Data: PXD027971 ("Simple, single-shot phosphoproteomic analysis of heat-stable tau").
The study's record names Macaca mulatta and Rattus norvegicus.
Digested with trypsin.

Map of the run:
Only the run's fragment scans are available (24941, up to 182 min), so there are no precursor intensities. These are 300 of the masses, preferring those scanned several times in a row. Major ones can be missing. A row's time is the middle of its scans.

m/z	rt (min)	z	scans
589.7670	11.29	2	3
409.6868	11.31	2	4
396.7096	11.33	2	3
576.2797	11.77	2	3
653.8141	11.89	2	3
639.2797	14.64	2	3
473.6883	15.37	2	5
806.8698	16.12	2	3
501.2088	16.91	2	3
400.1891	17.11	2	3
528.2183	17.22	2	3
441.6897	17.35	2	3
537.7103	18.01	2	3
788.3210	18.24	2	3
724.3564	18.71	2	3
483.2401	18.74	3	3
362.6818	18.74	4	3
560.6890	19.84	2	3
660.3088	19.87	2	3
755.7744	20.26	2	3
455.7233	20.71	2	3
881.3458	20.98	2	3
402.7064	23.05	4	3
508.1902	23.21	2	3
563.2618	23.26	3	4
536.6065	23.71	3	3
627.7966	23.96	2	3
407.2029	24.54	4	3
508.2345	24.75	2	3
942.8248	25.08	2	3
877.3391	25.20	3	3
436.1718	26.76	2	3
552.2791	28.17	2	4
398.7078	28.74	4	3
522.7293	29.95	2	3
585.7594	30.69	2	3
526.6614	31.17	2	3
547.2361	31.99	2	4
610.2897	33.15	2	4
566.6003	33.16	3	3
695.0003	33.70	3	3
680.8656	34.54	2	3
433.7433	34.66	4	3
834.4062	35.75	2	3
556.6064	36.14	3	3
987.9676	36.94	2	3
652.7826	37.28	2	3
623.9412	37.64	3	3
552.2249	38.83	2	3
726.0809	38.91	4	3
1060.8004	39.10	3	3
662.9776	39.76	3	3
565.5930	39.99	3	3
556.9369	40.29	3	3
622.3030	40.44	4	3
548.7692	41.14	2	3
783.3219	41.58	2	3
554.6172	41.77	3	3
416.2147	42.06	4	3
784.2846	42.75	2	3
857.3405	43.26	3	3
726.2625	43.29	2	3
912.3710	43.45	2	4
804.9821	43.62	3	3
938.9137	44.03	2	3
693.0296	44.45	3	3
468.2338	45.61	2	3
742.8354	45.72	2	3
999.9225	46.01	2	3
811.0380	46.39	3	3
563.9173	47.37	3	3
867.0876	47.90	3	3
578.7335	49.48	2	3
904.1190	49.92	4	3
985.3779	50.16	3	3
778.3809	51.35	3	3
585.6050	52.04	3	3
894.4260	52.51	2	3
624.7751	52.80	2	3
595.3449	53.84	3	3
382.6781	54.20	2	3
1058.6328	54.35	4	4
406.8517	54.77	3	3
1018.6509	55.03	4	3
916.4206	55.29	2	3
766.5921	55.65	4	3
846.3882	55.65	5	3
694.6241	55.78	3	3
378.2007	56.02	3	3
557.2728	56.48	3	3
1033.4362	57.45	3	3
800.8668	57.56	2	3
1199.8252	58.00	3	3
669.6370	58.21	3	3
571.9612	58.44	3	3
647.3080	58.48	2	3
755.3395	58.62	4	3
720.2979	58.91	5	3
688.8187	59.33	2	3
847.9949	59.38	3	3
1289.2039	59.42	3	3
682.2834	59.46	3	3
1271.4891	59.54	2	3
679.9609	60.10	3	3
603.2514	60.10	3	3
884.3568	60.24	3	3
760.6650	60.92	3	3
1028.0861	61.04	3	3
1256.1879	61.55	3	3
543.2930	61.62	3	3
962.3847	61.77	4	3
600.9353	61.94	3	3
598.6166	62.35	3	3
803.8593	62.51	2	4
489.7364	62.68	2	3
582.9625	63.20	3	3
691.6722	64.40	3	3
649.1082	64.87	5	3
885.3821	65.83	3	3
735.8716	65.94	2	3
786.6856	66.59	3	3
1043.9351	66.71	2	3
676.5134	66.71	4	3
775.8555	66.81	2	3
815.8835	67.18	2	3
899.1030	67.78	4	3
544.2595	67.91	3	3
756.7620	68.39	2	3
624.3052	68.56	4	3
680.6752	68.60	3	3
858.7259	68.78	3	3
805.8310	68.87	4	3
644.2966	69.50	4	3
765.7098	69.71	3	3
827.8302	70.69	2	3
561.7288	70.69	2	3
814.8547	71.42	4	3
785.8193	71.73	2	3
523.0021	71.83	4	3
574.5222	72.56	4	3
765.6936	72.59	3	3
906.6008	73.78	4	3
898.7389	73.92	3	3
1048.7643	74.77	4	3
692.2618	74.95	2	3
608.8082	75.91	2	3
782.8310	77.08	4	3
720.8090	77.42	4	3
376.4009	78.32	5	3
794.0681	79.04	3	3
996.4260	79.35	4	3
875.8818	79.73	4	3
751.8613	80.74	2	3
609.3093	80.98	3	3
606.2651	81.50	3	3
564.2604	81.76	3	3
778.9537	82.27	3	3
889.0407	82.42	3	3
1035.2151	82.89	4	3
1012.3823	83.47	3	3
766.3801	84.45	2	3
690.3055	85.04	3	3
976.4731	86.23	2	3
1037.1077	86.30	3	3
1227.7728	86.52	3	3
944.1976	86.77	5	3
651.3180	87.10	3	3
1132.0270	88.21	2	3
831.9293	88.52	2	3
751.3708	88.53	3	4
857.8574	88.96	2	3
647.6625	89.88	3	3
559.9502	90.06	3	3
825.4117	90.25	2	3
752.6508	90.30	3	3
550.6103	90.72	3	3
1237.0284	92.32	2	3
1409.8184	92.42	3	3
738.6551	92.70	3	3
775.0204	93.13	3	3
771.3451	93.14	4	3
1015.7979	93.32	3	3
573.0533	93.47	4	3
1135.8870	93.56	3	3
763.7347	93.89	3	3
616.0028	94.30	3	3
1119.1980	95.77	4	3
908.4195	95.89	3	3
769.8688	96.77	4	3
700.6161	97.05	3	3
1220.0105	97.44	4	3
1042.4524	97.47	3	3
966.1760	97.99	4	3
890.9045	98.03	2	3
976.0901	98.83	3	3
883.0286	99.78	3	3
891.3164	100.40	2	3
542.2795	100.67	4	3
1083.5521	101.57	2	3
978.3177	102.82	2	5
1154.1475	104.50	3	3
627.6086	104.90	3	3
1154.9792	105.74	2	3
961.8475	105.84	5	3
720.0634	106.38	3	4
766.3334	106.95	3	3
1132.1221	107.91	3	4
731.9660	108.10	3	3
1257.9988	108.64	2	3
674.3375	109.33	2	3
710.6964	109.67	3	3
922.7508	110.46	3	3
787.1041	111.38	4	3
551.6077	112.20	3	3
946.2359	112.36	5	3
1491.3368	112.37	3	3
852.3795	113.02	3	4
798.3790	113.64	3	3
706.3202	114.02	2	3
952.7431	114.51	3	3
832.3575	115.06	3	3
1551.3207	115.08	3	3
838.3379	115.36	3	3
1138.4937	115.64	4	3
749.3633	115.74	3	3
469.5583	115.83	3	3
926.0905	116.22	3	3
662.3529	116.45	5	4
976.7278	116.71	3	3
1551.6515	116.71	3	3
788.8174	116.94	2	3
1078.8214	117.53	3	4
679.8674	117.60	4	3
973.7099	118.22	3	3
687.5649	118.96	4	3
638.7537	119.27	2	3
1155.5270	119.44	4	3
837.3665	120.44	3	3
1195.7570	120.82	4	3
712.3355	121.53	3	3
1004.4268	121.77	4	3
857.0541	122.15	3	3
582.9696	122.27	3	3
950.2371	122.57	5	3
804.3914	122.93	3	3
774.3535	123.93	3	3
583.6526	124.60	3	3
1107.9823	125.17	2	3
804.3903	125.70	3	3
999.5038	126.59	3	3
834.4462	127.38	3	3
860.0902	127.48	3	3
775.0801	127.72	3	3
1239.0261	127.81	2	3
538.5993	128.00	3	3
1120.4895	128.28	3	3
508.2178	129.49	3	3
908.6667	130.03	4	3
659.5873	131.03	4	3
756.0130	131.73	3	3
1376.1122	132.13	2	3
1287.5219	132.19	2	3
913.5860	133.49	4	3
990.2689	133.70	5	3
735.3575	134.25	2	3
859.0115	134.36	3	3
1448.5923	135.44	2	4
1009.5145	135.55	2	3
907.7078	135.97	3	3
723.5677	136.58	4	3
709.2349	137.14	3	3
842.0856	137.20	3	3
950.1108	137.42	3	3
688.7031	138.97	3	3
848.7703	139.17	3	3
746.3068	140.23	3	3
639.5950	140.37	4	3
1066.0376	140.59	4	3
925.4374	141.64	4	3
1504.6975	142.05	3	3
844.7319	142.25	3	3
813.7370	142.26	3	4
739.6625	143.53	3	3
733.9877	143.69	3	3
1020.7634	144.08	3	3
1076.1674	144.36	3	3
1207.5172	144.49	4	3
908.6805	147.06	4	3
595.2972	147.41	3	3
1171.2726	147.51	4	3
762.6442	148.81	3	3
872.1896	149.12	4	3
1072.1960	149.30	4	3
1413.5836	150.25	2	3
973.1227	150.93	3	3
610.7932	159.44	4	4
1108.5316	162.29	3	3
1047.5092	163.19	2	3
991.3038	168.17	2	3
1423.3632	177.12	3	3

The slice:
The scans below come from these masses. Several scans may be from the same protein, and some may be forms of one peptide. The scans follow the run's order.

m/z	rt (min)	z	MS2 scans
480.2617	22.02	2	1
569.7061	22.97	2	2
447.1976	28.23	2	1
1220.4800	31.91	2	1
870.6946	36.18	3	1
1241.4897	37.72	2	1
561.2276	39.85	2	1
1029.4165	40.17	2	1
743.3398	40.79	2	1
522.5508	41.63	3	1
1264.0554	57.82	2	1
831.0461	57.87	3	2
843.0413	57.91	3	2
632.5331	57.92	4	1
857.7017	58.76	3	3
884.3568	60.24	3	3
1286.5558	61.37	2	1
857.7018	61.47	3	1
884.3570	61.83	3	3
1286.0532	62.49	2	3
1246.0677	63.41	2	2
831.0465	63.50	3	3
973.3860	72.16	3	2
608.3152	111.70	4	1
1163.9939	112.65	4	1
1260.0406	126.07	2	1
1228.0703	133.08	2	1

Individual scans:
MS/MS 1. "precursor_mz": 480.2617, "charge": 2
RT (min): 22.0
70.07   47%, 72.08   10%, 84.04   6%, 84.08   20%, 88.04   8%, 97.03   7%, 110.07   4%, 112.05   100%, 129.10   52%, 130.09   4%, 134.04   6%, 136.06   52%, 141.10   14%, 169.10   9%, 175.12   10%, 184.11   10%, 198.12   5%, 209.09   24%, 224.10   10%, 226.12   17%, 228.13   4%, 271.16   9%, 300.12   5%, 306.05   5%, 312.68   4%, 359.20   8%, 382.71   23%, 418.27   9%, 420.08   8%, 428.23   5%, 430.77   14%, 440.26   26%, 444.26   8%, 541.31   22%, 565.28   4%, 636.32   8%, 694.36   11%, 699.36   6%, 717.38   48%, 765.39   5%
Possible peptides:
1. NKPSDLGTK | 90%
Source protein: Stress-induced-phosphoprotein 1 (STIP1, H9Z4N7)
Assigned peaks:
418.27	y4
717.38	y7 +PSD
129.10	y1-H2O
130.09	y1-NH3
699.36	y7-H2O
226.12	b2-NH3
694.36	b7-H2O
300.12	internal-PSD
70.07	P immonium
84.08	K-NH3 immonium
88.04	D immonium

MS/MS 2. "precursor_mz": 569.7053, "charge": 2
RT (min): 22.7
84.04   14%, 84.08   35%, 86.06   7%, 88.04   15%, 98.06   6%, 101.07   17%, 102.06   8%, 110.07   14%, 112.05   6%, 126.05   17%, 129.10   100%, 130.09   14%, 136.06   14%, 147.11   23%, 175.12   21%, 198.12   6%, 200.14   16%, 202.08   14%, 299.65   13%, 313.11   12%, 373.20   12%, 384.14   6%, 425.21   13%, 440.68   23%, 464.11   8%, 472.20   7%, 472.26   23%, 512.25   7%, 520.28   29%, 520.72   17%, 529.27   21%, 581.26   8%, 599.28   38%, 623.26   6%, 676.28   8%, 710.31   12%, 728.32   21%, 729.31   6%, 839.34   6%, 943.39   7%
Possible peptides:
1. DS(ph)QESSSYR | 99%
Source protein: LIM and SH3 domain protein 1 (LASP1, F7CPT5)
Assigned peaks:
175.12	y1 +R
425.21	y3 +SY
599.28	y5 +SS
728.32	y6 +E
581.26	y5-H2O
710.31	y6-H2O
313.11	b3-H3PO4
88.04	a1
84.04	E-H2O immonium
101.07	Q immonium
102.06	E immonium

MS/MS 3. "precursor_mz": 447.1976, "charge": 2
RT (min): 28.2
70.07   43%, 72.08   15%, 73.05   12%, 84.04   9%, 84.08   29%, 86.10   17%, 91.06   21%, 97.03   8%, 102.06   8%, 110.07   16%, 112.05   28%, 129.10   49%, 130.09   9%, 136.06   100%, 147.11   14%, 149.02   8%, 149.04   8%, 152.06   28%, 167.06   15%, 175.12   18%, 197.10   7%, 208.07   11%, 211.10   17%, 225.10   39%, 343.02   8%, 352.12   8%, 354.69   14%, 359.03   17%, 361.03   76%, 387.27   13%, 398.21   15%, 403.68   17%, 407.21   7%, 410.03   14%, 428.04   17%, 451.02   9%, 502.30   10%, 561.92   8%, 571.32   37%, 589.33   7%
Possible peptides:
1. SHS(ph)DLVR | 99%
Source protein: G protein regulated inducer of neurite outgrowth 2 (GPRIN2, A0A5F7ZDV4)
Assigned peaks:
175.12	y1 +R
387.27	y3 +LV
502.30	y4 +D
403.68	y6^2+ +HS(ph)
225.10	b2 +SH
571.32	y5-H3PO4
354.69	y6-H3PO4^2+
197.10	a2
398.21	parent-H3PO4^2+
72.08	V immonium
86.10	L/I immonium
110.07	H immonium

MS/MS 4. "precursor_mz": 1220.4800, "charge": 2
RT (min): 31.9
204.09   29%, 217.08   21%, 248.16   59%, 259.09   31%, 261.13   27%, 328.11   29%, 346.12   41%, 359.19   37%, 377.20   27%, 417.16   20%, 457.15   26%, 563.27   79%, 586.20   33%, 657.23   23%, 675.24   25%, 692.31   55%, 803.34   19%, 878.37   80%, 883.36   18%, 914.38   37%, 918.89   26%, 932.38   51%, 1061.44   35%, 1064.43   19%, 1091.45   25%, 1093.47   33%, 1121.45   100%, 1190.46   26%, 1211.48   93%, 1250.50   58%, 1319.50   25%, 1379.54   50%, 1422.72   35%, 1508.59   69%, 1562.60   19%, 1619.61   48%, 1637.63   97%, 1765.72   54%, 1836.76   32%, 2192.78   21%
Possible peptides:
1. EESEEAKEEEEGGEGEEGEETK | 90%
Source protein: Neurofilament light polypeptide (NEFL, F7ED68)
Assigned peaks:
248.16	y2 +TK
377.20	y3 +E
563.27	y5 +GE
692.31	y6 +E
878.37	y8 +GE
1064.43	y10 +GE
1121.45	y11 +G
1250.50	y12 +E
1379.54	y13 +E
1508.59	y14 +E
1637.63	y15 +E
1765.72	y16 +K
883.36	y16^2+
1836.76	y17 +A
918.89	y17^2+
1091.45	y20^2+ +SEE
259.09	b2 +EE
346.12	b3 +S
675.24	b6 +EEA
803.34	b7 +K
932.38	b8 +E
1061.44	b9 +E
1190.46	b10 +E
1319.50	b11 +E
1562.60	b14 +GGE
1619.61	b15 +G
2192.78	b20
359.19	y3-H2O
328.11	b3-H2O
457.15	b4-H2O
586.20	b5-H2O
657.23	b6-H2O
914.38	b8-H2O
1211.48	parent-H2O^2+
217.08	internal-ES
417.16	internal-SEEA

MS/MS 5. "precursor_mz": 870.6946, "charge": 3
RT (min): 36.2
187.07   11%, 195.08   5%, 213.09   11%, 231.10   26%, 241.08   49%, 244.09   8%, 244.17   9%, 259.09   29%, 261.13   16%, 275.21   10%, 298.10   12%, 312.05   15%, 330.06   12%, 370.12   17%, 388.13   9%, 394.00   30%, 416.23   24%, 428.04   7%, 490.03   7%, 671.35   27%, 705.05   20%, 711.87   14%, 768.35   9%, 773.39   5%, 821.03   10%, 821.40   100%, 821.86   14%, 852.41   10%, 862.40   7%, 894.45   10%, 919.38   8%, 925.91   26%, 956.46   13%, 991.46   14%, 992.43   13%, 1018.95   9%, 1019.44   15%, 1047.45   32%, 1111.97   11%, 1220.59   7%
Possible peptides:
1. EEEEGGEGEEGEETKEAEEEEKK | 90%
Source protein: Neurofilament light polypeptide (NEFL, F7ED68)
Assigned peaks:
275.21	y2 +KK
862.40	y7
991.46	y8 +E
1220.59	y10 +TK
768.35	y13^2+ +GEE
925.91	y16^2+ +GEE
1047.45	y19^2+ +GGE
1111.97	y20^2+ +E
259.09	b2 +EE
388.13	b3 +E
241.08	b2-H2O
370.12	b3-H2O
231.10	a2
244.09	internal-EGG

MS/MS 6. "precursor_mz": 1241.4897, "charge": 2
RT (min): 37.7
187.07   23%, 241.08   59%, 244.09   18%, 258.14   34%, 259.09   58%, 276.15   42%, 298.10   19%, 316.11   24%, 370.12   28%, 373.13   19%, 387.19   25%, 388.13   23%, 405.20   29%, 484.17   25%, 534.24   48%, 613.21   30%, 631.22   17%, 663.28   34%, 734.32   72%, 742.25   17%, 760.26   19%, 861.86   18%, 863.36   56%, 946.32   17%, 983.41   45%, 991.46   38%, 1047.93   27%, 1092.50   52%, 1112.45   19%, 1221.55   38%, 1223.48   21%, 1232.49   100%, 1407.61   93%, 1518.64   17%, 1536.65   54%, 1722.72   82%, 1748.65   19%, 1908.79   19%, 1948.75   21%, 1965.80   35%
Compared with scan 5, the neutral mass is about 128.10 Da lighter. The peaks in common include that scan's b2 and b3. Moved by the same mass, divided by the ion's charge: that scan's y7 to 734.32 (y6 here), y8 to 863.36 (y7 here), y10 to 1092.50 (y9 here), y16^2+ to 861.86 (y15^2+ here), y19^2+ to 983.41 (y18^2+ here).
Possible peptides:
1. EEEEGGEGEEGEETKEAEEEEK | 99%
Source protein: Neurofilament light polypeptide (NEFL, F7ED68)
Assigned peaks:
276.15	y2 +EK
405.20	y3 +E
534.24	y4 +E
663.28	y5 +E
734.32	y6 +A
863.36	y7 +E
991.46	y8 +K
1092.50	y9 +T
1221.55	y10 +E
1407.61	y12 +GE
1536.65	y13 +E
1722.72	y15 +GE
861.86	y15^2+
1908.79	y17 +GE
1965.80	y18 +G
983.41	y18^2+
1047.93	y19^2+ +E
1112.45	y20^2+ +E
259.09	b2 +EE
388.13	b3 +E
631.22	b6 +EGG
760.26	b7 +E
1748.65	b16
1948.75	b18 +AE
258.14	y2-H2O
387.19	y3-H2O
1518.64	y13-H2O
241.08	b2-H2O
370.12	b3-H2O
613.21	b6-H2O
742.25	b7-H2O
1232.49	parent-H2O^2+
187.07	internal-EG
244.09	internal-EGG
298.10	internal-EEG-H2O
316.11	internal-EEG
373.13	internal-EEGG

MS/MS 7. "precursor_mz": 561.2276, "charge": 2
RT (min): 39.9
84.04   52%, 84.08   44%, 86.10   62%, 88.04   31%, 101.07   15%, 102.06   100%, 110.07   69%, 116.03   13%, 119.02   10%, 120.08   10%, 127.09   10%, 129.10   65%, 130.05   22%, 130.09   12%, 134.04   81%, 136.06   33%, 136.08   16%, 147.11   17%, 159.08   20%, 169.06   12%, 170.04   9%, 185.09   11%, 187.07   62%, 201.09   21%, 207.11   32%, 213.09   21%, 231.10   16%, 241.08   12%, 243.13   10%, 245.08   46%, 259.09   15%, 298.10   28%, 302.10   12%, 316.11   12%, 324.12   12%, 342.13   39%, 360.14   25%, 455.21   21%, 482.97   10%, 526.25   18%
Possible peptides:
1. ETELAEEGED | 90%
Source protein: Erythrocyte membrane protein band 4.1 like 2 (EPB41L2, F7BWK5)
Assigned peaks:
134.04	y1 +D
231.10	b2 +ET
360.14	b3 +E
116.03	y1-H2O
245.08	y2-H2O
302.10	y3-H2O
213.09	b2-H2O
342.13	b3-H2O
455.21	b4-H2O
526.25	b5-H2O
102.06	a1
159.08	internal-EG-CO
169.06	internal-EG-H2O
187.07	internal-EG
201.09	internal-AE
241.08	internal-EE-H2O
243.13	internal-EL
259.09	internal-EE
298.10	internal-EEG-H2O
316.11	internal-EEG
84.04	E-H2O immonium
86.10	L/I immonium
88.04	D immonium

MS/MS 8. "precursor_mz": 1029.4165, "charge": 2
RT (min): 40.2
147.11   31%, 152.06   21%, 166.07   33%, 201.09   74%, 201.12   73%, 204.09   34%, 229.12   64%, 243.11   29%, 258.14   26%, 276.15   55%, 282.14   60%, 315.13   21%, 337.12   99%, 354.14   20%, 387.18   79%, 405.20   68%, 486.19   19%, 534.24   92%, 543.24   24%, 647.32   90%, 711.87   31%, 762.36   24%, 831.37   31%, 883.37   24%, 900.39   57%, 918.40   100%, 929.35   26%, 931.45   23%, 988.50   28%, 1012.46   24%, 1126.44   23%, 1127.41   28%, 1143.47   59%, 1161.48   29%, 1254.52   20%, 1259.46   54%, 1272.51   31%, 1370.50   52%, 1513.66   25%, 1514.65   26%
Possible peptides:
1. EVAENQQN(deam)QSS(ph)DLEEEK | 85%
2. another sequence or form | 15%
Source protein: Erythrocyte membrane protein band 4.1 like 2 (EPB41L2, F7BWK5)
Assigned peaks:
147.11	y1 +K
276.15	y2 +E
405.20	y3 +E
534.24	y4 +E
647.32	y5 +L
762.36	y6 +D
929.35	y7 +S(ph)
1259.46	y10 +N(deam)QS
229.12	b2 +EV
543.24	b5 +AEN
258.14	y2-H2O
387.18	y3-H2O
831.37	y7-H3PO4
918.40	y8-H3PO4
1126.44	y9-H2O
1127.41	y9-NH3
1161.48	y10-H3PO4
1370.50	y11-NH3
282.14	b3-H2O
201.12	a2
201.09	internal-AE
243.11	internal-NQ
315.13	internal-AEN

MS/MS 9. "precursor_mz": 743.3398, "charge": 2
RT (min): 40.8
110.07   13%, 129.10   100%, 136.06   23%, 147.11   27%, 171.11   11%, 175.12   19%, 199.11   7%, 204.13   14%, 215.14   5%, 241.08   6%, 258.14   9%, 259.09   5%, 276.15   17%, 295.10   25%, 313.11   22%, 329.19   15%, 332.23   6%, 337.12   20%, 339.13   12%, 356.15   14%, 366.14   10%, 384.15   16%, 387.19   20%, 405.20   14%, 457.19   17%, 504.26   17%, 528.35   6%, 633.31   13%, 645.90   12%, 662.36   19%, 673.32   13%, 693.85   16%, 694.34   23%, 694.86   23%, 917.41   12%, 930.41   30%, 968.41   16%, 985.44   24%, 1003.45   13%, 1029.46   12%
Possible peptides:
1. TPEEVSTPPEEDR | 90%
Source protein: Ankyrin 2 (ANK2, F7H4E8)
Assigned peaks:
175.12	y1 +R
930.41	y8
1029.46	y9 +V
199.11	b2 +TP
457.19	b4 +EE
171.11	a2

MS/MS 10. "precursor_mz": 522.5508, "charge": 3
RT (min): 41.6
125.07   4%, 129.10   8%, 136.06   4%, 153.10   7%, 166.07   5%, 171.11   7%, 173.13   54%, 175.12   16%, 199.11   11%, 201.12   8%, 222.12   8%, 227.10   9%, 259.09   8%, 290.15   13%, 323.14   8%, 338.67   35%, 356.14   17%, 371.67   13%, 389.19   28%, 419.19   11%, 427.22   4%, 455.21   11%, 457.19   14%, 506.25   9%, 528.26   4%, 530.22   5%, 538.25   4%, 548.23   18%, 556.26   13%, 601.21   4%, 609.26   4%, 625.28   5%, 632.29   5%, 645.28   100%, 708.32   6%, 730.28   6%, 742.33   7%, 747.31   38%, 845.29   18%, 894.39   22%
Against scan 9, the neutral mass is about 79.97 Da heavier. The peaks in common include that scan's b2, b4 and y1.
Possible peptides:
1. TPEEVS(ph)TPPEEDR | 50%
2. TPEEVST(ph)PPEEDR | 45%
These differ only in where the modification sits.
Source protein: Ankyrin 2 (ANK2, F7H4E8)
Assigned peaks under the best match:
175.12	y1 +R
290.15	y2 +D
419.19	y3 +E
548.23	y4 +E
645.28	y5 +P
323.14	y5^2+
742.33	y6 +P
371.67	y6^2+
199.11	b2 +TP
457.19	b4 +EE
556.26	b5 +V
530.22	y4-H2O
538.25	b5-H2O
625.28	b6-H3PO4
171.11	a2
528.26	a5
227.10	internal-PE
259.09	internal-EE
356.14	internal-PEE
455.21	internal-PEEV

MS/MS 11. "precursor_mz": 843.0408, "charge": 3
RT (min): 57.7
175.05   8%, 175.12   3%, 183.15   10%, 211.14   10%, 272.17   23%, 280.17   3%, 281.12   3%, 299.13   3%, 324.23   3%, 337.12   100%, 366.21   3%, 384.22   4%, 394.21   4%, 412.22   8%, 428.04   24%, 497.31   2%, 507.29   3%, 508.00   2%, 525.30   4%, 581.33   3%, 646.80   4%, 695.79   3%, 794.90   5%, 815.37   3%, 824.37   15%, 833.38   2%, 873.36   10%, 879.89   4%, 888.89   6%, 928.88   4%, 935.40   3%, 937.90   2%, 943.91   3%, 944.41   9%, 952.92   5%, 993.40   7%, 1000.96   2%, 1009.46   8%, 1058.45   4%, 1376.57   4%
Possible peptides:
1. GGSPIIQEPEEPSEHREESS(ph)PR | 70%
2. GGSPIIQEPEEPS(ph)EHREESSPR | 10%
3. GGSPIIQEPEEPSEHREES(ph)SPR | 10%
These differ only in where the modification sits.
Source protein: Ankyrin 2 (ANK2, F7H4E8)
Assigned peaks under the best match:
175.12	y1 +R
272.17	y2 +P
695.79	y11^2+
873.36	y14^2+ +PEE
1058.45	y17^2+ +IQE
299.13	b4
412.22	b5 +I
525.30	b6 +I
646.80	y11-H3PO4^2+
824.37	y14-H3PO4^2+
888.89	y15-H3PO4^2+
928.88	y15-H2O^2+
952.92	y16-H3PO4^2+
993.40	y16-NH3^2+
1009.46	y17-H3PO4^2+
281.12	b4-H2O
394.21	b5-H2O
507.29	b6-H2O
384.22	a5
497.31	a6
324.23	internal-PII
581.33	internal-PIIQE

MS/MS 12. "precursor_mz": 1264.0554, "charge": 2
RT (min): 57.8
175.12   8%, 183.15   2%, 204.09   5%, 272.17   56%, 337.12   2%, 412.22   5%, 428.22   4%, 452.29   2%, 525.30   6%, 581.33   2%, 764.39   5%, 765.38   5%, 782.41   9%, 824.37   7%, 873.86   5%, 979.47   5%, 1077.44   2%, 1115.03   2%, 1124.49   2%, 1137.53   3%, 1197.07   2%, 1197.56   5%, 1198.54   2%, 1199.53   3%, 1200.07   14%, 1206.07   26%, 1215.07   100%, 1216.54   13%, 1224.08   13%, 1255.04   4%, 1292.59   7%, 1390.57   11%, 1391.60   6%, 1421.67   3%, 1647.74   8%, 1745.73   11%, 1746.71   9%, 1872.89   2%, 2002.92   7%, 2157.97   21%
Possible peptides:
1. GGSPIIQEPEEPSEHREESS(ph)PR | 85%
2. another sequence or form | 15%
Source protein: Ankyrin 2 (ANK2, F7H4E8)
Assigned peaks:
175.12	y1 +R
272.17	y2 +P
1077.44	y8
1390.57	y11 +PSE
1745.73	y14 +PEE
412.22	b5
525.30	b6 +I
782.41	b8 +QE
1137.53	b11 +PEE
1872.89	b17
428.22	y4-H3PO4
979.47	y8-H3PO4
1292.59	y11-H3PO4
1647.74	y14-H3PO4
824.37	y14-H3PO4^2+
1198.54	y20-NH3^2+
764.39	b8-H2O
765.38	b8-NH3
2157.97	b20-H3PO4
1215.07	parent-H3PO4^2+
1255.04	parent-H2O^2+
452.29	internal-PIIQ
581.33	internal-PIIQE

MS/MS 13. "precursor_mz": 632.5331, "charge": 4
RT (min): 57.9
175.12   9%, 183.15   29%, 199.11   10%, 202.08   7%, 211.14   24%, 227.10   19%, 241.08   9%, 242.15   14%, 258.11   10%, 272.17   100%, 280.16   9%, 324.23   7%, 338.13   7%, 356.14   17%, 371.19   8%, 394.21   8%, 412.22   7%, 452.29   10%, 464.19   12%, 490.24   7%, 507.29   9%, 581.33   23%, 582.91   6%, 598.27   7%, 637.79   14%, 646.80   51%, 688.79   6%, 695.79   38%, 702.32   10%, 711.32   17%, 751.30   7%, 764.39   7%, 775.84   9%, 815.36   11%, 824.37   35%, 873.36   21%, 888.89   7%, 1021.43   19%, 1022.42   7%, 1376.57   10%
The same neutral mass as scan 12, in a different charge state and at about the same time. The peaks in common include that scan's b5, y1 and y2.
Possible peptides:
1. GGSPIIQEPEEPSEHREESS(ph)PR | 85%
2. GGSPIIQEPEEPSEHREES(ph)SPR | 10%
These differ only in where the modification sits.
Source protein: Ankyrin 2 (ANK2, F7H4E8)
Assigned peaks under the best match:
175.12	y1 +R
272.17	y2 +P
695.79	y11^2+
464.19	y11^3+
873.36	y14^2+ +PEE
202.08	b3 +GGS
412.22	b5 +PI
490.24	y8-H3PO4^2+
598.27	y10-H3PO4^2+
646.80	y11-H3PO4^2+
711.32	y12-H3PO4^2+
751.30	y12-H2O^2+
775.84	y13-H3PO4^2+
824.37	y14-H3PO4^2+
888.89	y15-H3PO4^2+
394.21	b5-H2O
507.29	b6-H2O
764.39	b8-H2O
183.15	internal-PI-CO
199.11	internal-EP-CO
211.14	internal-PI
227.10	internal-EP
242.15	internal-IQ
258.11	internal-QE
324.23	internal-PII
338.13	internal-EPE-H2O
356.14	internal-EPE
371.19	internal-IQE
452.29	internal-PIIQ
581.33	internal-PIIQE

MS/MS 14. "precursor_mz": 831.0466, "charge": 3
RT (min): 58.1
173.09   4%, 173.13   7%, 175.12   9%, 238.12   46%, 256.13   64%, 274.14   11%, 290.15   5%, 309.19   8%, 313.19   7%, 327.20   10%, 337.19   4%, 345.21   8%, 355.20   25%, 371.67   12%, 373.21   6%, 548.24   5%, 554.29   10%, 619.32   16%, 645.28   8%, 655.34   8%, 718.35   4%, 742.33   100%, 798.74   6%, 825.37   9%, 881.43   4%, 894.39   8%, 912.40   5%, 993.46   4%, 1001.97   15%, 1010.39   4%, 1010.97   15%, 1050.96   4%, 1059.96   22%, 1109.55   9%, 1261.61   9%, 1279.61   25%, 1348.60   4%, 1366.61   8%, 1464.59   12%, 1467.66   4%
Possible peptides:
1. ATTVPGSPSKTPEEVST(ph)PPEEDR | 80%
2. ATTVPGSPSKTPEEVS(ph)TPPEEDR | 20%
These differ only in where the modification sits.
Source protein: Ankyrin 2 (ANK2, F7H4E8)
Assigned peaks under the best match:
175.12	y1 +R
290.15	y2 +D
645.28	y5 +PEE
742.33	y6 +P
371.67	y6^2+
1010.39	y8 +ST(ph)
1464.59	y12
1059.96	y19^2+
173.09	b2 +AT
274.14	b3 +T
373.21	b4 +V
912.40	y8-H3PO4
1366.61	y12-H3PO4
1467.66	y13-H3PO4
1010.97	y19-H3PO4^2+
1050.96	y19-H2O^2+
256.13	b3-H2O
355.20	b4-H2O
554.29	b12-NH3^2+
345.21	a4
825.37	parent-NH3^3+
309.19	internal-KTP-H2O
313.19	internal-PSK
327.20	internal-KTP

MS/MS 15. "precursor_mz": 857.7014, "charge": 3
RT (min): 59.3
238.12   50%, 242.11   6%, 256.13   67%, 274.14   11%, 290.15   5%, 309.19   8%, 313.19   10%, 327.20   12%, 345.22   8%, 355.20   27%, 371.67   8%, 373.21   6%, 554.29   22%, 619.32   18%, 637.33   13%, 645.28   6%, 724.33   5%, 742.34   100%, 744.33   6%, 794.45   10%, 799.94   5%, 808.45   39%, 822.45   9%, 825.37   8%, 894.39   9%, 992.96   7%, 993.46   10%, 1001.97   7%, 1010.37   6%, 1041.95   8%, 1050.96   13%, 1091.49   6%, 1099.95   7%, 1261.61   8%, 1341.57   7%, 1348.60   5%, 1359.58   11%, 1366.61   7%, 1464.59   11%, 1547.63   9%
Possible peptides:
1. ATTVPGS(ph)PSKTPEEVST(ph)PPEEDR | 35%
2. ATTVPGSPSKT(ph)PEEVST(ph)PPEEDR | 20%
3. ATTVPGS(ph)PSKTPEEVS(ph)TPPEEDR | 15%
4. ATTVPGSPSKT(ph)PEEVS(ph)TPPEEDR | 10%
5. another sequence or form | 20%
These differ only in where the modification sits.
Source protein: Ankyrin 2 (ANK2, F7H4E8), if the peptide is right
Assigned peaks under the best match:
290.15	y2 +DR
645.28	y5 +PEE
742.34	y6 +P
371.67	y6^2+
1010.37	y8 +ST(ph)
1464.59	y12
1099.95	y19^2+
274.14	b3 +ATT
373.21	b4 +V
724.33	y6-H2O
825.37	y7-H3PO4
1366.61	y12-H3PO4
1547.63	y13-H2O
1050.96	y19-H3PO4^2+
256.13	b3-H2O
355.20	b4-H2O
345.22	a4
309.19	internal-KTP-H2O
313.19	internal-PSK
327.20	internal-KTP

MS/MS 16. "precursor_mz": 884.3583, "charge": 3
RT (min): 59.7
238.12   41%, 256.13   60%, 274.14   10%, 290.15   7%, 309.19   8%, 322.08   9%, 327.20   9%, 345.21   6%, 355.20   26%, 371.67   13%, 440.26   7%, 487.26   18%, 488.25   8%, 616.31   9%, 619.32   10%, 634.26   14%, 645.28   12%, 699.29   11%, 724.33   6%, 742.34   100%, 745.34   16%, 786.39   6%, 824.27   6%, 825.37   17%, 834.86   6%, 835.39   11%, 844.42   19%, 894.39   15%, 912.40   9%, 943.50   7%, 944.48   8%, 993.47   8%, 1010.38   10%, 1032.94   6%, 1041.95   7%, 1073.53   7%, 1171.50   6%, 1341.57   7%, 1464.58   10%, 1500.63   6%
Possible peptides:
1. ATTVPGS(ph)PSKT(ph)PEEVST(ph)PPEEDR | 35%
2. ATTVPGS(ph)PS(ph)KTPEEVST(ph)PPEEDR | 25%
3. ATTVPGSPS(ph)KT(ph)PEEVST(ph)PPEEDR | 10%
4. another sequence or form | 30%
These differ only in where the modification sits.
Source protein: Ankyrin 2 (ANK2, F7H4E8), if the peptide is right
Assigned peaks under the best match:
290.15	y2 +DR
645.28	y5 +PEE
742.34	y6 +P
371.67	y6^2+
1010.38	y8 +ST(ph)
1464.58	y12
274.14	b3 +ATT
724.33	y6-H2O
825.37	y7-H3PO4
912.40	y8-H3PO4
256.13	b3-H2O
355.20	b4-H2O
634.26	b12-NH3^2+
322.08	internal-PGS(ph)

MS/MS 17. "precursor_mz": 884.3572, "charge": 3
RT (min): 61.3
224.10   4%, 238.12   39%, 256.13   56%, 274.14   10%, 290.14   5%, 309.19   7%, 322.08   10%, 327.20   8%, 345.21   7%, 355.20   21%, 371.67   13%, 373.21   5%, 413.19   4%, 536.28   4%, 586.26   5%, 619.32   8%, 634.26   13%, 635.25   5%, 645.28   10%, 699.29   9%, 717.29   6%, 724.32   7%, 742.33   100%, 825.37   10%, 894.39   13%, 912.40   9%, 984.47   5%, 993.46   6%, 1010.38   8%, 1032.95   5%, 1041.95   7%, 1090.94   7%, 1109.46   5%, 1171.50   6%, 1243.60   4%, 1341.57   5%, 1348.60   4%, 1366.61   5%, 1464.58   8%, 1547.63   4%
Possible peptides:
1. ATTVPGS(ph)PSKT(ph)PEEVST(ph)PPEEDR | 50%
2. ATTVPGS(ph)PS(ph)KTPEEVST(ph)PPEEDR | 20%
3. ATTVPGSPS(ph)KT(ph)PEEVST(ph)PPEEDR | 10%
4. another sequence or form | 20%
These differ only in where the modification sits.
Source protein: Ankyrin 2 (ANK2, F7H4E8), if the peptide is right
Assigned peaks under the best match:
290.14	y2 +DR
645.28	y5 +PEE
742.33	y6 +P
371.67	y6^2+
1010.38	y8 +ST(ph)
1109.46	y9 +V
1464.58	y12 +PEE
274.14	b3 +ATT
373.21	b4 +V
724.32	y6-H2O
825.37	y7-H3PO4
413.19	y7-H3PO4^2+
912.40	y8-H3PO4
1366.61	y12-H3PO4
1547.63	y13-H3PO4
1090.94	y19-H3PO4^2+
256.13	b3-H2O
355.20	b4-H2O
634.26	b12-NH3^2+
345.21	a4
322.08	internal-PGS(ph)

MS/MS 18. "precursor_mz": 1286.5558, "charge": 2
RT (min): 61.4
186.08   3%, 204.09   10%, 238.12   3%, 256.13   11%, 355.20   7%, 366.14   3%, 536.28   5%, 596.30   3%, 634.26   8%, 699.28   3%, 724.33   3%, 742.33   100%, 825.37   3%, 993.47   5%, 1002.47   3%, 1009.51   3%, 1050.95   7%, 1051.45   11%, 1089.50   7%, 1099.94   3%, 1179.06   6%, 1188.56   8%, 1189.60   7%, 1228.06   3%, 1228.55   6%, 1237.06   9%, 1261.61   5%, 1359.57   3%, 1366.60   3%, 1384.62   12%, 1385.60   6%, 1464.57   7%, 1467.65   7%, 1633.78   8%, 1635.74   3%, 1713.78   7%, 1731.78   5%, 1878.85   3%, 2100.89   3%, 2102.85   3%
Possible peptides:
1. ATTVPGS(ph)PSKTPEEVST(ph)PPEEDR via the M+1 peak | 55%
2. ATTVPGS(ph)PSKT(ph)PEEVSTPPEEDR via the M+1 peak | 15%
3. ATTVPGSPS(ph)KTPEEVST(ph)PPEEDR via the M+1 peak | 10%
4. another sequence or form | 20%
These differ only in where the modification sits.
Source protein: Ankyrin 2 (ANK2, F7H4E8), if the peptide is right
Assigned peaks under the best match:
742.33	y6
1464.57	y12
1099.94	y19^2+
724.33	y6-H2O
825.37	y7-H3PO4
1366.60	y12-H3PO4
1467.65	y13-H3PO4
2100.89	y19-H3PO4
1050.95	y19-H3PO4^2+
256.13	b3-H2O
355.20	b4-H2O
596.30	b7-H3PO4
1089.50	b11-H2O
1731.78	b17-H3PO4
1237.06	parent-H3PO4^2+
634.26	internal-PGS(ph)PSK
1051.45	y19-H3PO4^2+ M+1

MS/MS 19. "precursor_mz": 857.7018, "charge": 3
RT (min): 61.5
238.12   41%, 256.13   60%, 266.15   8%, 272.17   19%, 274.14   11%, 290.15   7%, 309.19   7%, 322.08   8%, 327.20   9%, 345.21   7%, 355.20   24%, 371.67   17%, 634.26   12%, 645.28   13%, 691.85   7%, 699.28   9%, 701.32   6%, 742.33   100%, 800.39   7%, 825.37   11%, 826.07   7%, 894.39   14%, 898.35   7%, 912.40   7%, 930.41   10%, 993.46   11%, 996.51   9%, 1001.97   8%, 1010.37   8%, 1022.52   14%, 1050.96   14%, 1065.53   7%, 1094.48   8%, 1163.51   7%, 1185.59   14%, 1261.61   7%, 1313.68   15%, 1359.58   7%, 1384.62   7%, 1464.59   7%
Possible peptides:
1. ATTVPGSPSKT(ph)PEEVST(ph)PPEEDR | 25%
2. ATTVPGSPS(ph)KTPEEVST(ph)PPEEDR | 15%
3. ATTVPGS(ph)PSKTPEEVST(ph)PPEEDR | 15%
4. ATTVPGSPSKT(ph)PEEVS(ph)TPPEEDR | 10%
5. another sequence or form | 35%
These differ only in where the modification sits.
Source protein: Ankyrin 2 (ANK2, F7H4E8), if the peptide is right
Assigned peaks under the best match:
290.15	y2 +DR
645.28	y5 +PEE
742.33	y6 +P
371.67	y6^2+
1010.37	y8 +ST(ph)
1464.59	y12
274.14	b3 +ATT
825.37	y7-H3PO4
912.40	y8-H3PO4
930.41	y16-H3PO4^2+
1050.96	y19-H3PO4^2+
256.13	b3-H2O
355.20	b4-H2O

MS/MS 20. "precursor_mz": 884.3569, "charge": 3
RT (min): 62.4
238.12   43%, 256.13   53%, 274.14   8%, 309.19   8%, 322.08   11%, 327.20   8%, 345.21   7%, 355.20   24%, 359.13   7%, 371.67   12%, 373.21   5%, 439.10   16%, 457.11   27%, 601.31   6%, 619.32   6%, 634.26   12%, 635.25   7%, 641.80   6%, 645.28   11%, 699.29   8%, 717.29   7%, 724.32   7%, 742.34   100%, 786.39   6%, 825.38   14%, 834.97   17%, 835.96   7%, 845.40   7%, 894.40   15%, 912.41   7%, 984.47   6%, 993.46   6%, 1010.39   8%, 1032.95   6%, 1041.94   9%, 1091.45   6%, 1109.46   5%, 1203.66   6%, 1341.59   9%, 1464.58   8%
Possible peptides:
1. ATTVPGS(ph)PSKT(ph)PEEVST(ph)PPEEDR | 40%
2. ATTVPGS(ph)PS(ph)KTPEEVST(ph)PPEEDR | 25%
3. ATTVPGSPS(ph)KT(ph)PEEVST(ph)PPEEDR | 10%
4. another sequence or form | 25%
These differ only in where the modification sits.
Source protein: Ankyrin 2 (ANK2, F7H4E8), if the peptide is right
Assigned peaks under the best match:
645.28	y5
742.34	y6 +P
371.67	y6^2+
1010.39	y8 +ST(ph)
1109.46	y9 +V
1464.58	y12 +PEE
274.14	b3 +ATT
373.21	b4 +V
724.32	y6-H2O
825.38	y7-H3PO4
912.41	y8-H3PO4
256.13	b3-H2O
355.20	b4-H2O
634.26	b12-NH3^2+
345.21	a4
322.08	internal-PGS(ph)

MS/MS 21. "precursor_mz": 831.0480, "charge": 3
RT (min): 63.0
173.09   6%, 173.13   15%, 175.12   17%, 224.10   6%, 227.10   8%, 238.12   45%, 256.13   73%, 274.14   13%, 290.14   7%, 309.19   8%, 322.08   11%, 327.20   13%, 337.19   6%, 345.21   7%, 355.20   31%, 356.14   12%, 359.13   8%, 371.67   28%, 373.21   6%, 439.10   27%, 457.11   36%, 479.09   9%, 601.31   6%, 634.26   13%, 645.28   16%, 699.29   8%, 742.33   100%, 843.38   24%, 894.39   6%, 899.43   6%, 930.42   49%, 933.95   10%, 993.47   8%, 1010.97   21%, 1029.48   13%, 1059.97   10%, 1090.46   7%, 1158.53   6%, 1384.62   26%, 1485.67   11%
Against scan 9, the neutral mass is about 1005.46 Da heavier. Shared peaks include scan 9's y1, y8 and y9.
Possible peptides:
1. ATTVPGS(ph)PSKTPEEVSTPPEEDR | 98%
Source protein: Ankyrin 2 (ANK2, F7H4E8)
Assigned peaks:
175.12	y1 +R
290.14	y2 +D
645.28	y5 +PEE
742.33	y6 +P
371.67	y6^2+
843.38	y7 +T
930.42	y8 +S
1029.48	y9 +V
1158.53	y10 +E
1384.62	y12 +PE
1485.67	y13 +T
899.43	y16^2+ +PSK
1059.97	y19^2+ +PGS(ph)
173.09	b2 +AT
274.14	b3 +T
373.21	b4 +V
933.95	y17-H3PO4^2+
1010.97	y19-H3PO4^2+
256.13	b3-H2O
355.20	b4-H2O
345.21	a4
227.10	internal-PE
309.19	internal-KTP-H2O
322.08	internal-PGS(ph)
327.20	internal-KTP
356.14	internal-PEE
634.26	internal-PGS(ph)PSK

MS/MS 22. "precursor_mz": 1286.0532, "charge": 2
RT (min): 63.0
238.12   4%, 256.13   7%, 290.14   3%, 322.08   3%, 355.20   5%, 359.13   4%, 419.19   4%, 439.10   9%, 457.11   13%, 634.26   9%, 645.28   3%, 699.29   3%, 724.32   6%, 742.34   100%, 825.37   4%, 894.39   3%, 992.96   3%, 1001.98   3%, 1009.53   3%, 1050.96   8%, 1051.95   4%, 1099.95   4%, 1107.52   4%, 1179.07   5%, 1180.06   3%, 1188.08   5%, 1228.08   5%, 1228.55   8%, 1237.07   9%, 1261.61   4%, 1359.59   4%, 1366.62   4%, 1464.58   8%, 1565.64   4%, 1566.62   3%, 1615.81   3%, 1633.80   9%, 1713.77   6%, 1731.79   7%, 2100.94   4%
Against scan 21, this peptide measures about 79.97 Da heavier. The peaks in common include scan 21's y2, y5 and y6. Shifted by that mass, divided by the ion's charge: that scan's y12 to 1464.58, y13 to 1565.64, y19^2+ to 1099.95.
Possible peptides:
1. ATTVPGS(ph)PSKTPEEVST(ph)PPEEDR | 65%
2. ATTVPGSPS(ph)KTPEEVST(ph)PPEEDR | 15%
3. another sequence or form | 20%
These differ only in where the modification sits.
Source protein: Ankyrin 2 (ANK2, F7H4E8), if the peptide is right
Assigned peaks under the best match:
290.14	y2 +DR
419.19	y3 +E
645.28	y5 +PE
742.34	y6 +P
1464.58	y12
1565.64	y13 +T
1099.95	y19^2+
1107.52	b11
724.32	y6-H2O
825.37	y7-H3PO4
1366.62	y12-H3PO4
2100.94	y19-H3PO4
1050.96	y19-H3PO4^2+
256.13	b3-H2O
355.20	b4-H2O
1009.53	b11-H3PO4
1731.79	b17-H3PO4
1237.07	parent-H3PO4^2+
322.08	internal-PGS(ph)
634.26	internal-PGS(ph)PSK

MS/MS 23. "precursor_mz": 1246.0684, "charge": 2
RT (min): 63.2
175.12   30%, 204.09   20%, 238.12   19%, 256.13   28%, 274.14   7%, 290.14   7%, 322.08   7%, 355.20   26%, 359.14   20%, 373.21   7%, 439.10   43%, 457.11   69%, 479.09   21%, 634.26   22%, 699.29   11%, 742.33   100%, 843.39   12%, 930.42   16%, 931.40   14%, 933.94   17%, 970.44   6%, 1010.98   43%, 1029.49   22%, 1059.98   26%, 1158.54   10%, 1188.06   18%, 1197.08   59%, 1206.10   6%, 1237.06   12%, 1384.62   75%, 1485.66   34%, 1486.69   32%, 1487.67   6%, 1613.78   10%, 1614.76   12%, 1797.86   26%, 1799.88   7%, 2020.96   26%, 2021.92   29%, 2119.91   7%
The same neutral mass as scan 21, in a different charge state and at about the same time. The peaks in common include that scan's y6, y7, y8, y9, y10, y12, y13 and y19^2+.
Possible peptides:
1. ATTVPGS(ph)PSKTPEEVSTPPEEDR | 95%
Source protein: Ankyrin 2 (ANK2, F7H4E8)
Assigned peaks:
175.12	y1 +R
290.14	y2 +D
742.33	y6
843.39	y7 +T
930.42	y8 +S
1029.49	y9 +V
1158.54	y10 +E
1384.62	y12 +PE
1485.66	y13 +T
1613.78	y14 +K
1797.86	y16 +PS
1059.98	y19^2+ +PGS(ph)
274.14	b3 +ATT
373.21	b4 +V
933.94	y17-H3PO4^2+
2020.96	y19-H3PO4
1010.98	y19-H3PO4^2+
256.13	b3-H2O
355.20	b4-H2O
1197.08	parent-H3PO4^2+
1237.06	parent-H2O^2+
322.08	internal-PGS(ph)
634.26	internal-PGS(ph)PSK

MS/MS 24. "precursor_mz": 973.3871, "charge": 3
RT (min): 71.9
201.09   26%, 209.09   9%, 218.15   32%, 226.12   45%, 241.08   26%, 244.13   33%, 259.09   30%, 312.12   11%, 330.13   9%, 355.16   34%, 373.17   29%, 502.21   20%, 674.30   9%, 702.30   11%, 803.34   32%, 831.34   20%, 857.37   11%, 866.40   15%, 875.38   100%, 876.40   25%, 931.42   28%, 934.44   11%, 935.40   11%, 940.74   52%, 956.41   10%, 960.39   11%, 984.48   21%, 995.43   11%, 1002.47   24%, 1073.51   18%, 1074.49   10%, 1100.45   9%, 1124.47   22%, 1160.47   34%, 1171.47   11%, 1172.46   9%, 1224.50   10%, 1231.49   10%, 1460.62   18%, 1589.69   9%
Possible peptides:
1. DKEEAEEEEAAEEEEAAKEES(ph)EEAK | 99%
Source protein: Neurofilament light polypeptide (NEFL, F7ED68)
Assigned peaks:
218.15	y2 +AK
1100.45	y9
1171.47	y10 +A
244.13	b2 +DK
373.17	b3 +E
502.21	b4 +E
702.30	b6 +AE
831.34	b7 +E
960.39	b8 +E
1160.47	b10 +EA
1231.49	b11 +A
674.30	y6-H3PO4
803.34	y7-H3PO4
931.42	y8-H3PO4
1002.47	y9-H3PO4
1073.51	y10-H3PO4
1460.62	y13-H3PO4
1589.69	y14-H3PO4
995.43	y18-H3PO4^2+
1124.47	y20-H3PO4^2+
1224.50	y22-H3PO4^2+
226.12	b2-H2O
355.16	b3-H2O
940.74	parent-H3PO4^3+
201.09	internal-EA
241.08	internal-EE-H2O
259.09	internal-EE
312.12	internal-EEA-H2O
330.13	internal-EEA

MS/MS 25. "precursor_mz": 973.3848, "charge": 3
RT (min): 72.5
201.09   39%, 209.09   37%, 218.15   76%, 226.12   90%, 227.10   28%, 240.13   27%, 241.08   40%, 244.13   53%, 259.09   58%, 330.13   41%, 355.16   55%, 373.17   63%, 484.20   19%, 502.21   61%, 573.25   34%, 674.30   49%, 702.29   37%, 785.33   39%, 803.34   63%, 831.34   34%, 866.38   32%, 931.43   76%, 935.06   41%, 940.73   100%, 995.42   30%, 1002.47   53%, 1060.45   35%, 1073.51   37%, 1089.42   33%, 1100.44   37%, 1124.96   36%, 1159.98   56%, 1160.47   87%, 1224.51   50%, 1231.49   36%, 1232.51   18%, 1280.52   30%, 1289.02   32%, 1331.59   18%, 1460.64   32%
Same precursor as scan 24. Recurring here: scan 24's b3, b4, b6, b7, b10, b11, y2 and y9.
Possible peptides:
1. DKEEAEEEEAAEEEEAAKEES(ph)EEAK | 99%
Source protein: Neurofilament light polypeptide (NEFL, F7ED68)
Assigned peaks:
218.15	y2 +AK
1100.44	y9
244.13	b2 +DK
373.17	b3 +E
502.21	b4 +E
573.25	b5 +A
702.29	b6 +E
831.34	b7 +E
1089.42	b9 +EE
1160.47	b10 +A
1231.49	b11 +A
674.30	y6-H3PO4
803.34	y7-H3PO4
931.43	y8-H3PO4
1002.47	y9-H3PO4
1073.51	y10-H3PO4
1331.59	y12-H3PO4
1460.64	y13-H3PO4
866.38	y16-H3PO4^2+
995.42	y18-H3PO4^2+
1159.98	y21-H3PO4^2+
1224.51	y22-H3PO4^2+
1289.02	y23-H3PO4^2+
226.12	b2-H2O
227.10	b2-NH3
355.16	b3-H2O
484.20	b4-H2O
940.73	parent-H3PO4^3+
201.09	internal-EA
241.08	internal-EE-H2O
259.09	internal-EE
330.13	internal-EEA

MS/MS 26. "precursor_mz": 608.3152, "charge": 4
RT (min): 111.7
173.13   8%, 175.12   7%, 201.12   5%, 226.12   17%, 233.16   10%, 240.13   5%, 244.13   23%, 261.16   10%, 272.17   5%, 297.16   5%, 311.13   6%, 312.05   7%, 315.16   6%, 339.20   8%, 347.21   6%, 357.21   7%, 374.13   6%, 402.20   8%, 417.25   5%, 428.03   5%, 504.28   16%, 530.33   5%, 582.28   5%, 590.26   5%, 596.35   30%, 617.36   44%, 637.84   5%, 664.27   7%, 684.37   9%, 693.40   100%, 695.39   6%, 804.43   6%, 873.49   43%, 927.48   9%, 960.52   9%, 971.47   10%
Possible peptides:
1. DKIFLPSGSLADKSPT(ph)PPNLPR | 90%
2. DKIFLPSGSLADKS(ph)PTPPNLPR | 5%
These differ only in where the modification sits.
Source protein: Rho GTPase-activating protein 32 (ARHGAP32, A0A5F8AFZ7)
Assigned peaks under the best match:
175.12	y1 +R
272.17	y2 +P
596.35	y5 +PNL
693.40	y6 +P
347.21	y6^2+
971.47	y8 +PT(ph)
244.13	b2 +DK
357.21	b3 +I
504.28	b4 +F
617.36	b5 +L
873.49	y8-H3PO4
960.52	y9-H3PO4
637.84	y12-H3PO4^2+
226.12	b2-H2O
339.20	b3-H2O
927.48	b9-H2O
173.13	internal-SL-CO
201.12	internal-SL
233.16	internal-IF-CO
261.16	internal-IF
315.16	internal-ADK
402.20	internal-ADKS

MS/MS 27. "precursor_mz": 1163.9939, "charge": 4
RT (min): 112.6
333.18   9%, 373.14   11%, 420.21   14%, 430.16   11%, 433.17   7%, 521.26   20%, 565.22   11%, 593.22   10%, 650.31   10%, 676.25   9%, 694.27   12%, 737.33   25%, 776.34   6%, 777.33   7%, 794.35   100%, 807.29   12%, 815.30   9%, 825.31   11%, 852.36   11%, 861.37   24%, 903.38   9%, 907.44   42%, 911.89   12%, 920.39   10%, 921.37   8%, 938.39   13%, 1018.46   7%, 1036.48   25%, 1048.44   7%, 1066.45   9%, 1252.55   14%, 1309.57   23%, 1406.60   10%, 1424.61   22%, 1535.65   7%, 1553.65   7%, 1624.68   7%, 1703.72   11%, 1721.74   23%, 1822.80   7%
Possible peptides: no peptide assigned

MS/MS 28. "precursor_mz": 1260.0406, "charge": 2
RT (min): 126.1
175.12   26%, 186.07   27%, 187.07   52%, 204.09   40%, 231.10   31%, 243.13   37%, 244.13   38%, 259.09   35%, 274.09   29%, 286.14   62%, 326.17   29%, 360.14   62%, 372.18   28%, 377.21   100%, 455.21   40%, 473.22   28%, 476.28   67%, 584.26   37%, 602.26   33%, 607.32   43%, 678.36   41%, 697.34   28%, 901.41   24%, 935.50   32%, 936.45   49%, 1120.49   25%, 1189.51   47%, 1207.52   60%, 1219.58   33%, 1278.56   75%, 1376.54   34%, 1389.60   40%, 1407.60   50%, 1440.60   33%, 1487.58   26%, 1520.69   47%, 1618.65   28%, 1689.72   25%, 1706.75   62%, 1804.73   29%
Possible peptides:
1. ELTEELGELEASS(ph)DEEAMVTTR | 90%
2. ELTEELGELEAS(ph)SDEEAMVTTR | 5%
These differ only in where the modification sits.
Source protein: Ankyrin 2 (ANK2, F7H4E8)
Assigned peaks under the best match:
175.12	y1 +R
377.21	y3 +TT
476.28	y4 +V
607.32	y5 +M
678.36	y6 +A
1376.54	y12
1618.65	y14 +LE
1804.73	y16 +GE
243.13	b2 +EL
473.22	b4 +TE
602.26	b5 +E
901.41	b8 +LGE
1120.49	y10-H3PO4
1207.52	y11-H3PO4
1278.56	y12-H3PO4
1407.60	y13-H3PO4
1487.58	y13-H2O
1520.69	y14-H3PO4
1706.75	y16-H3PO4
326.17	b3-H2O
455.21	b4-H2O
584.26	b5-H2O
697.34	b6-H2O
187.07	internal-GE
231.10	internal-TE
259.09	internal-EE
360.14	internal-TEE
372.18	internal-EEL

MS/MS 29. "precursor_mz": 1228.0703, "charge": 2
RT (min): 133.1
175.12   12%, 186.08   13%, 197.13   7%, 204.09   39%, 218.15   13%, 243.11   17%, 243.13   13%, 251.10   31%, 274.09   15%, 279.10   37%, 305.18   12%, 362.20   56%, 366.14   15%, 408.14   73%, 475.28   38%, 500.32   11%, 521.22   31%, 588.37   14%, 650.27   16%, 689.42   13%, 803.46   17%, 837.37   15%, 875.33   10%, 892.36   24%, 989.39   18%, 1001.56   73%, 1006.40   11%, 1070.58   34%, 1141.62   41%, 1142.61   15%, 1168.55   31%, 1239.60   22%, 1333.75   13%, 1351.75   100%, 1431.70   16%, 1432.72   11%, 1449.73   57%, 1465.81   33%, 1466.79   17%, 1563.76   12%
Possible peptides:
1. DYEIENQNPLAS(ph)PTNTLLGSAK | 99%
Source protein: Nuclear FMR1 interacting protein 2 (NUFIP2, F6T4V2)
Assigned peaks:
218.15	y2 +AK
305.18	y3 +S
362.20	y4 +G
475.28	y5 +L
588.37	y6 +L
689.42	y7 +T
803.46	y8 +N
1001.56	y10 +PT
1168.55	y11 +S(ph)
1239.60	y12 +A
1449.73	y14 +PL
1563.76	y15 +N
279.10	b2 +DY
408.14	b3 +E
521.22	b4 +I
892.36	b7 +ENQ
1006.40	b8 +N
1070.58	y11-H3PO4
1141.62	y12-H3PO4
1351.75	y14-H3PO4
1431.70	y14-H2O
1465.81	y15-H3PO4
875.33	b7-NH3
989.39	b8-NH3
251.10	a2
243.11	internal-NQ
243.13	internal-EI

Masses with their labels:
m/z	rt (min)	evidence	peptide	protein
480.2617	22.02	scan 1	NKPSDLGTK	STIP1
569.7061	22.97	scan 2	DS(ph)QESSSYR	LASP1
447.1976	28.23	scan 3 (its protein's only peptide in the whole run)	SHS(ph)DLVR	GPRIN2 (rests on one peptide)
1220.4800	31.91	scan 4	EESEEAKEEEEGGEGEEGEETK	NEFL
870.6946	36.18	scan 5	EEEEGGEGEEGEETKEAEEEEKK	NEFL
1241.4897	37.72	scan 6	EEEEGGEGEEGEETKEAEEEEK	NEFL
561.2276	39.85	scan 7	ETELAEEGED	EPB41L2
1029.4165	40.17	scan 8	EVAENQQN(deam)QSS(ph)DLEEEK	EPB41L2
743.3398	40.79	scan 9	TPEEVSTPPEEDR	ANK2
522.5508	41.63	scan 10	TPEEVS(ph)TPPEEDR (site uncertain)	ANK2
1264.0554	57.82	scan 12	GGSPIIQEPEEPSEHREESS(ph)PR	ANK2
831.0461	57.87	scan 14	ATTVPGSPSKTPEEVST(ph)PPEEDR (site uncertain)	ANK2
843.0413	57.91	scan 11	GGSPIIQEPEEPSEHREESS(ph)PR (site uncertain)	ANK2
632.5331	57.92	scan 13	GGSPIIQEPEEPSEHREESS(ph)PR (site uncertain)	ANK2
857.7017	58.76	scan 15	ATTVPGS(ph)PSKTPEEVST(ph)PPEEDR (only a guess)	ANK2, if the peptide is right
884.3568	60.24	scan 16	ATTVPGS(ph)PSKT(ph)PEEVST(ph)PPEEDR (only a guess)	ANK2, if the peptide is right
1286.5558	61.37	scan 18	ATTVPGS(ph)PSKTPEEVST(ph)PPEEDR via the M+1 peak (uncertain)	ANK2, if the peptide is right
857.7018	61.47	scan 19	ATTVPGSPSKT(ph)PEEVST(ph)PPEEDR (only a guess)	ANK2, if the peptide is right
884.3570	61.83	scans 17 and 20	ATTVPGS(ph)PSKT(ph)PEEVST(ph)PPEEDR (only a guess)	ANK2, if the peptide is right
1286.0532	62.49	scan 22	ATTVPGS(ph)PSKTPEEVST(ph)PPEEDR (uncertain)	ANK2, if the peptide is right
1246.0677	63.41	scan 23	ATTVPGS(ph)PSKTPEEVSTPPEEDR	ANK2
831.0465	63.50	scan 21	ATTVPGS(ph)PSKTPEEVSTPPEEDR	ANK2
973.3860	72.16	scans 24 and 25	DKEEAEEEEAAEEEEAAKEES(ph)EEAK	NEFL
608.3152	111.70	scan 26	DKIFLPSGSLADKSPT(ph)PPNLPR (site uncertain)	ARHGAP32
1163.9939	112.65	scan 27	no label	-
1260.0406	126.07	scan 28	ELTEELGELEASS(ph)DEEAMVTTR (site uncertain)	ANK2
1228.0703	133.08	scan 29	DYEIENQNPLAS(ph)PTNTLLGSAK	NUFIP2

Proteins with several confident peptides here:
- Scans 4, 5, 6, 24 and 25: 4 peptides of Neurofilament light polypeptide (NEFL, F7ED68). These scans cover residues 482-529 of its 543 residues.
- Scans 7 and 8: 2 peptides of Erythrocyte membrane protein band 4.1 like 2 (EPB41L2, F7BWK5). These scans cover residues 29-45 and 1041-1050 of its 1050 residues.
- Scans 9, 10, 11, 12, 13, 14, 21, 23 and 28: 4 peptides of Ankyrin 2 (ANK2, F7H4E8). These scans cover residues 3783-3805, 3817-3838 and 3867-3888 of its 4045 residues. Scans 15, 16, 17, 18, 19, 20 and 22 may belong here too.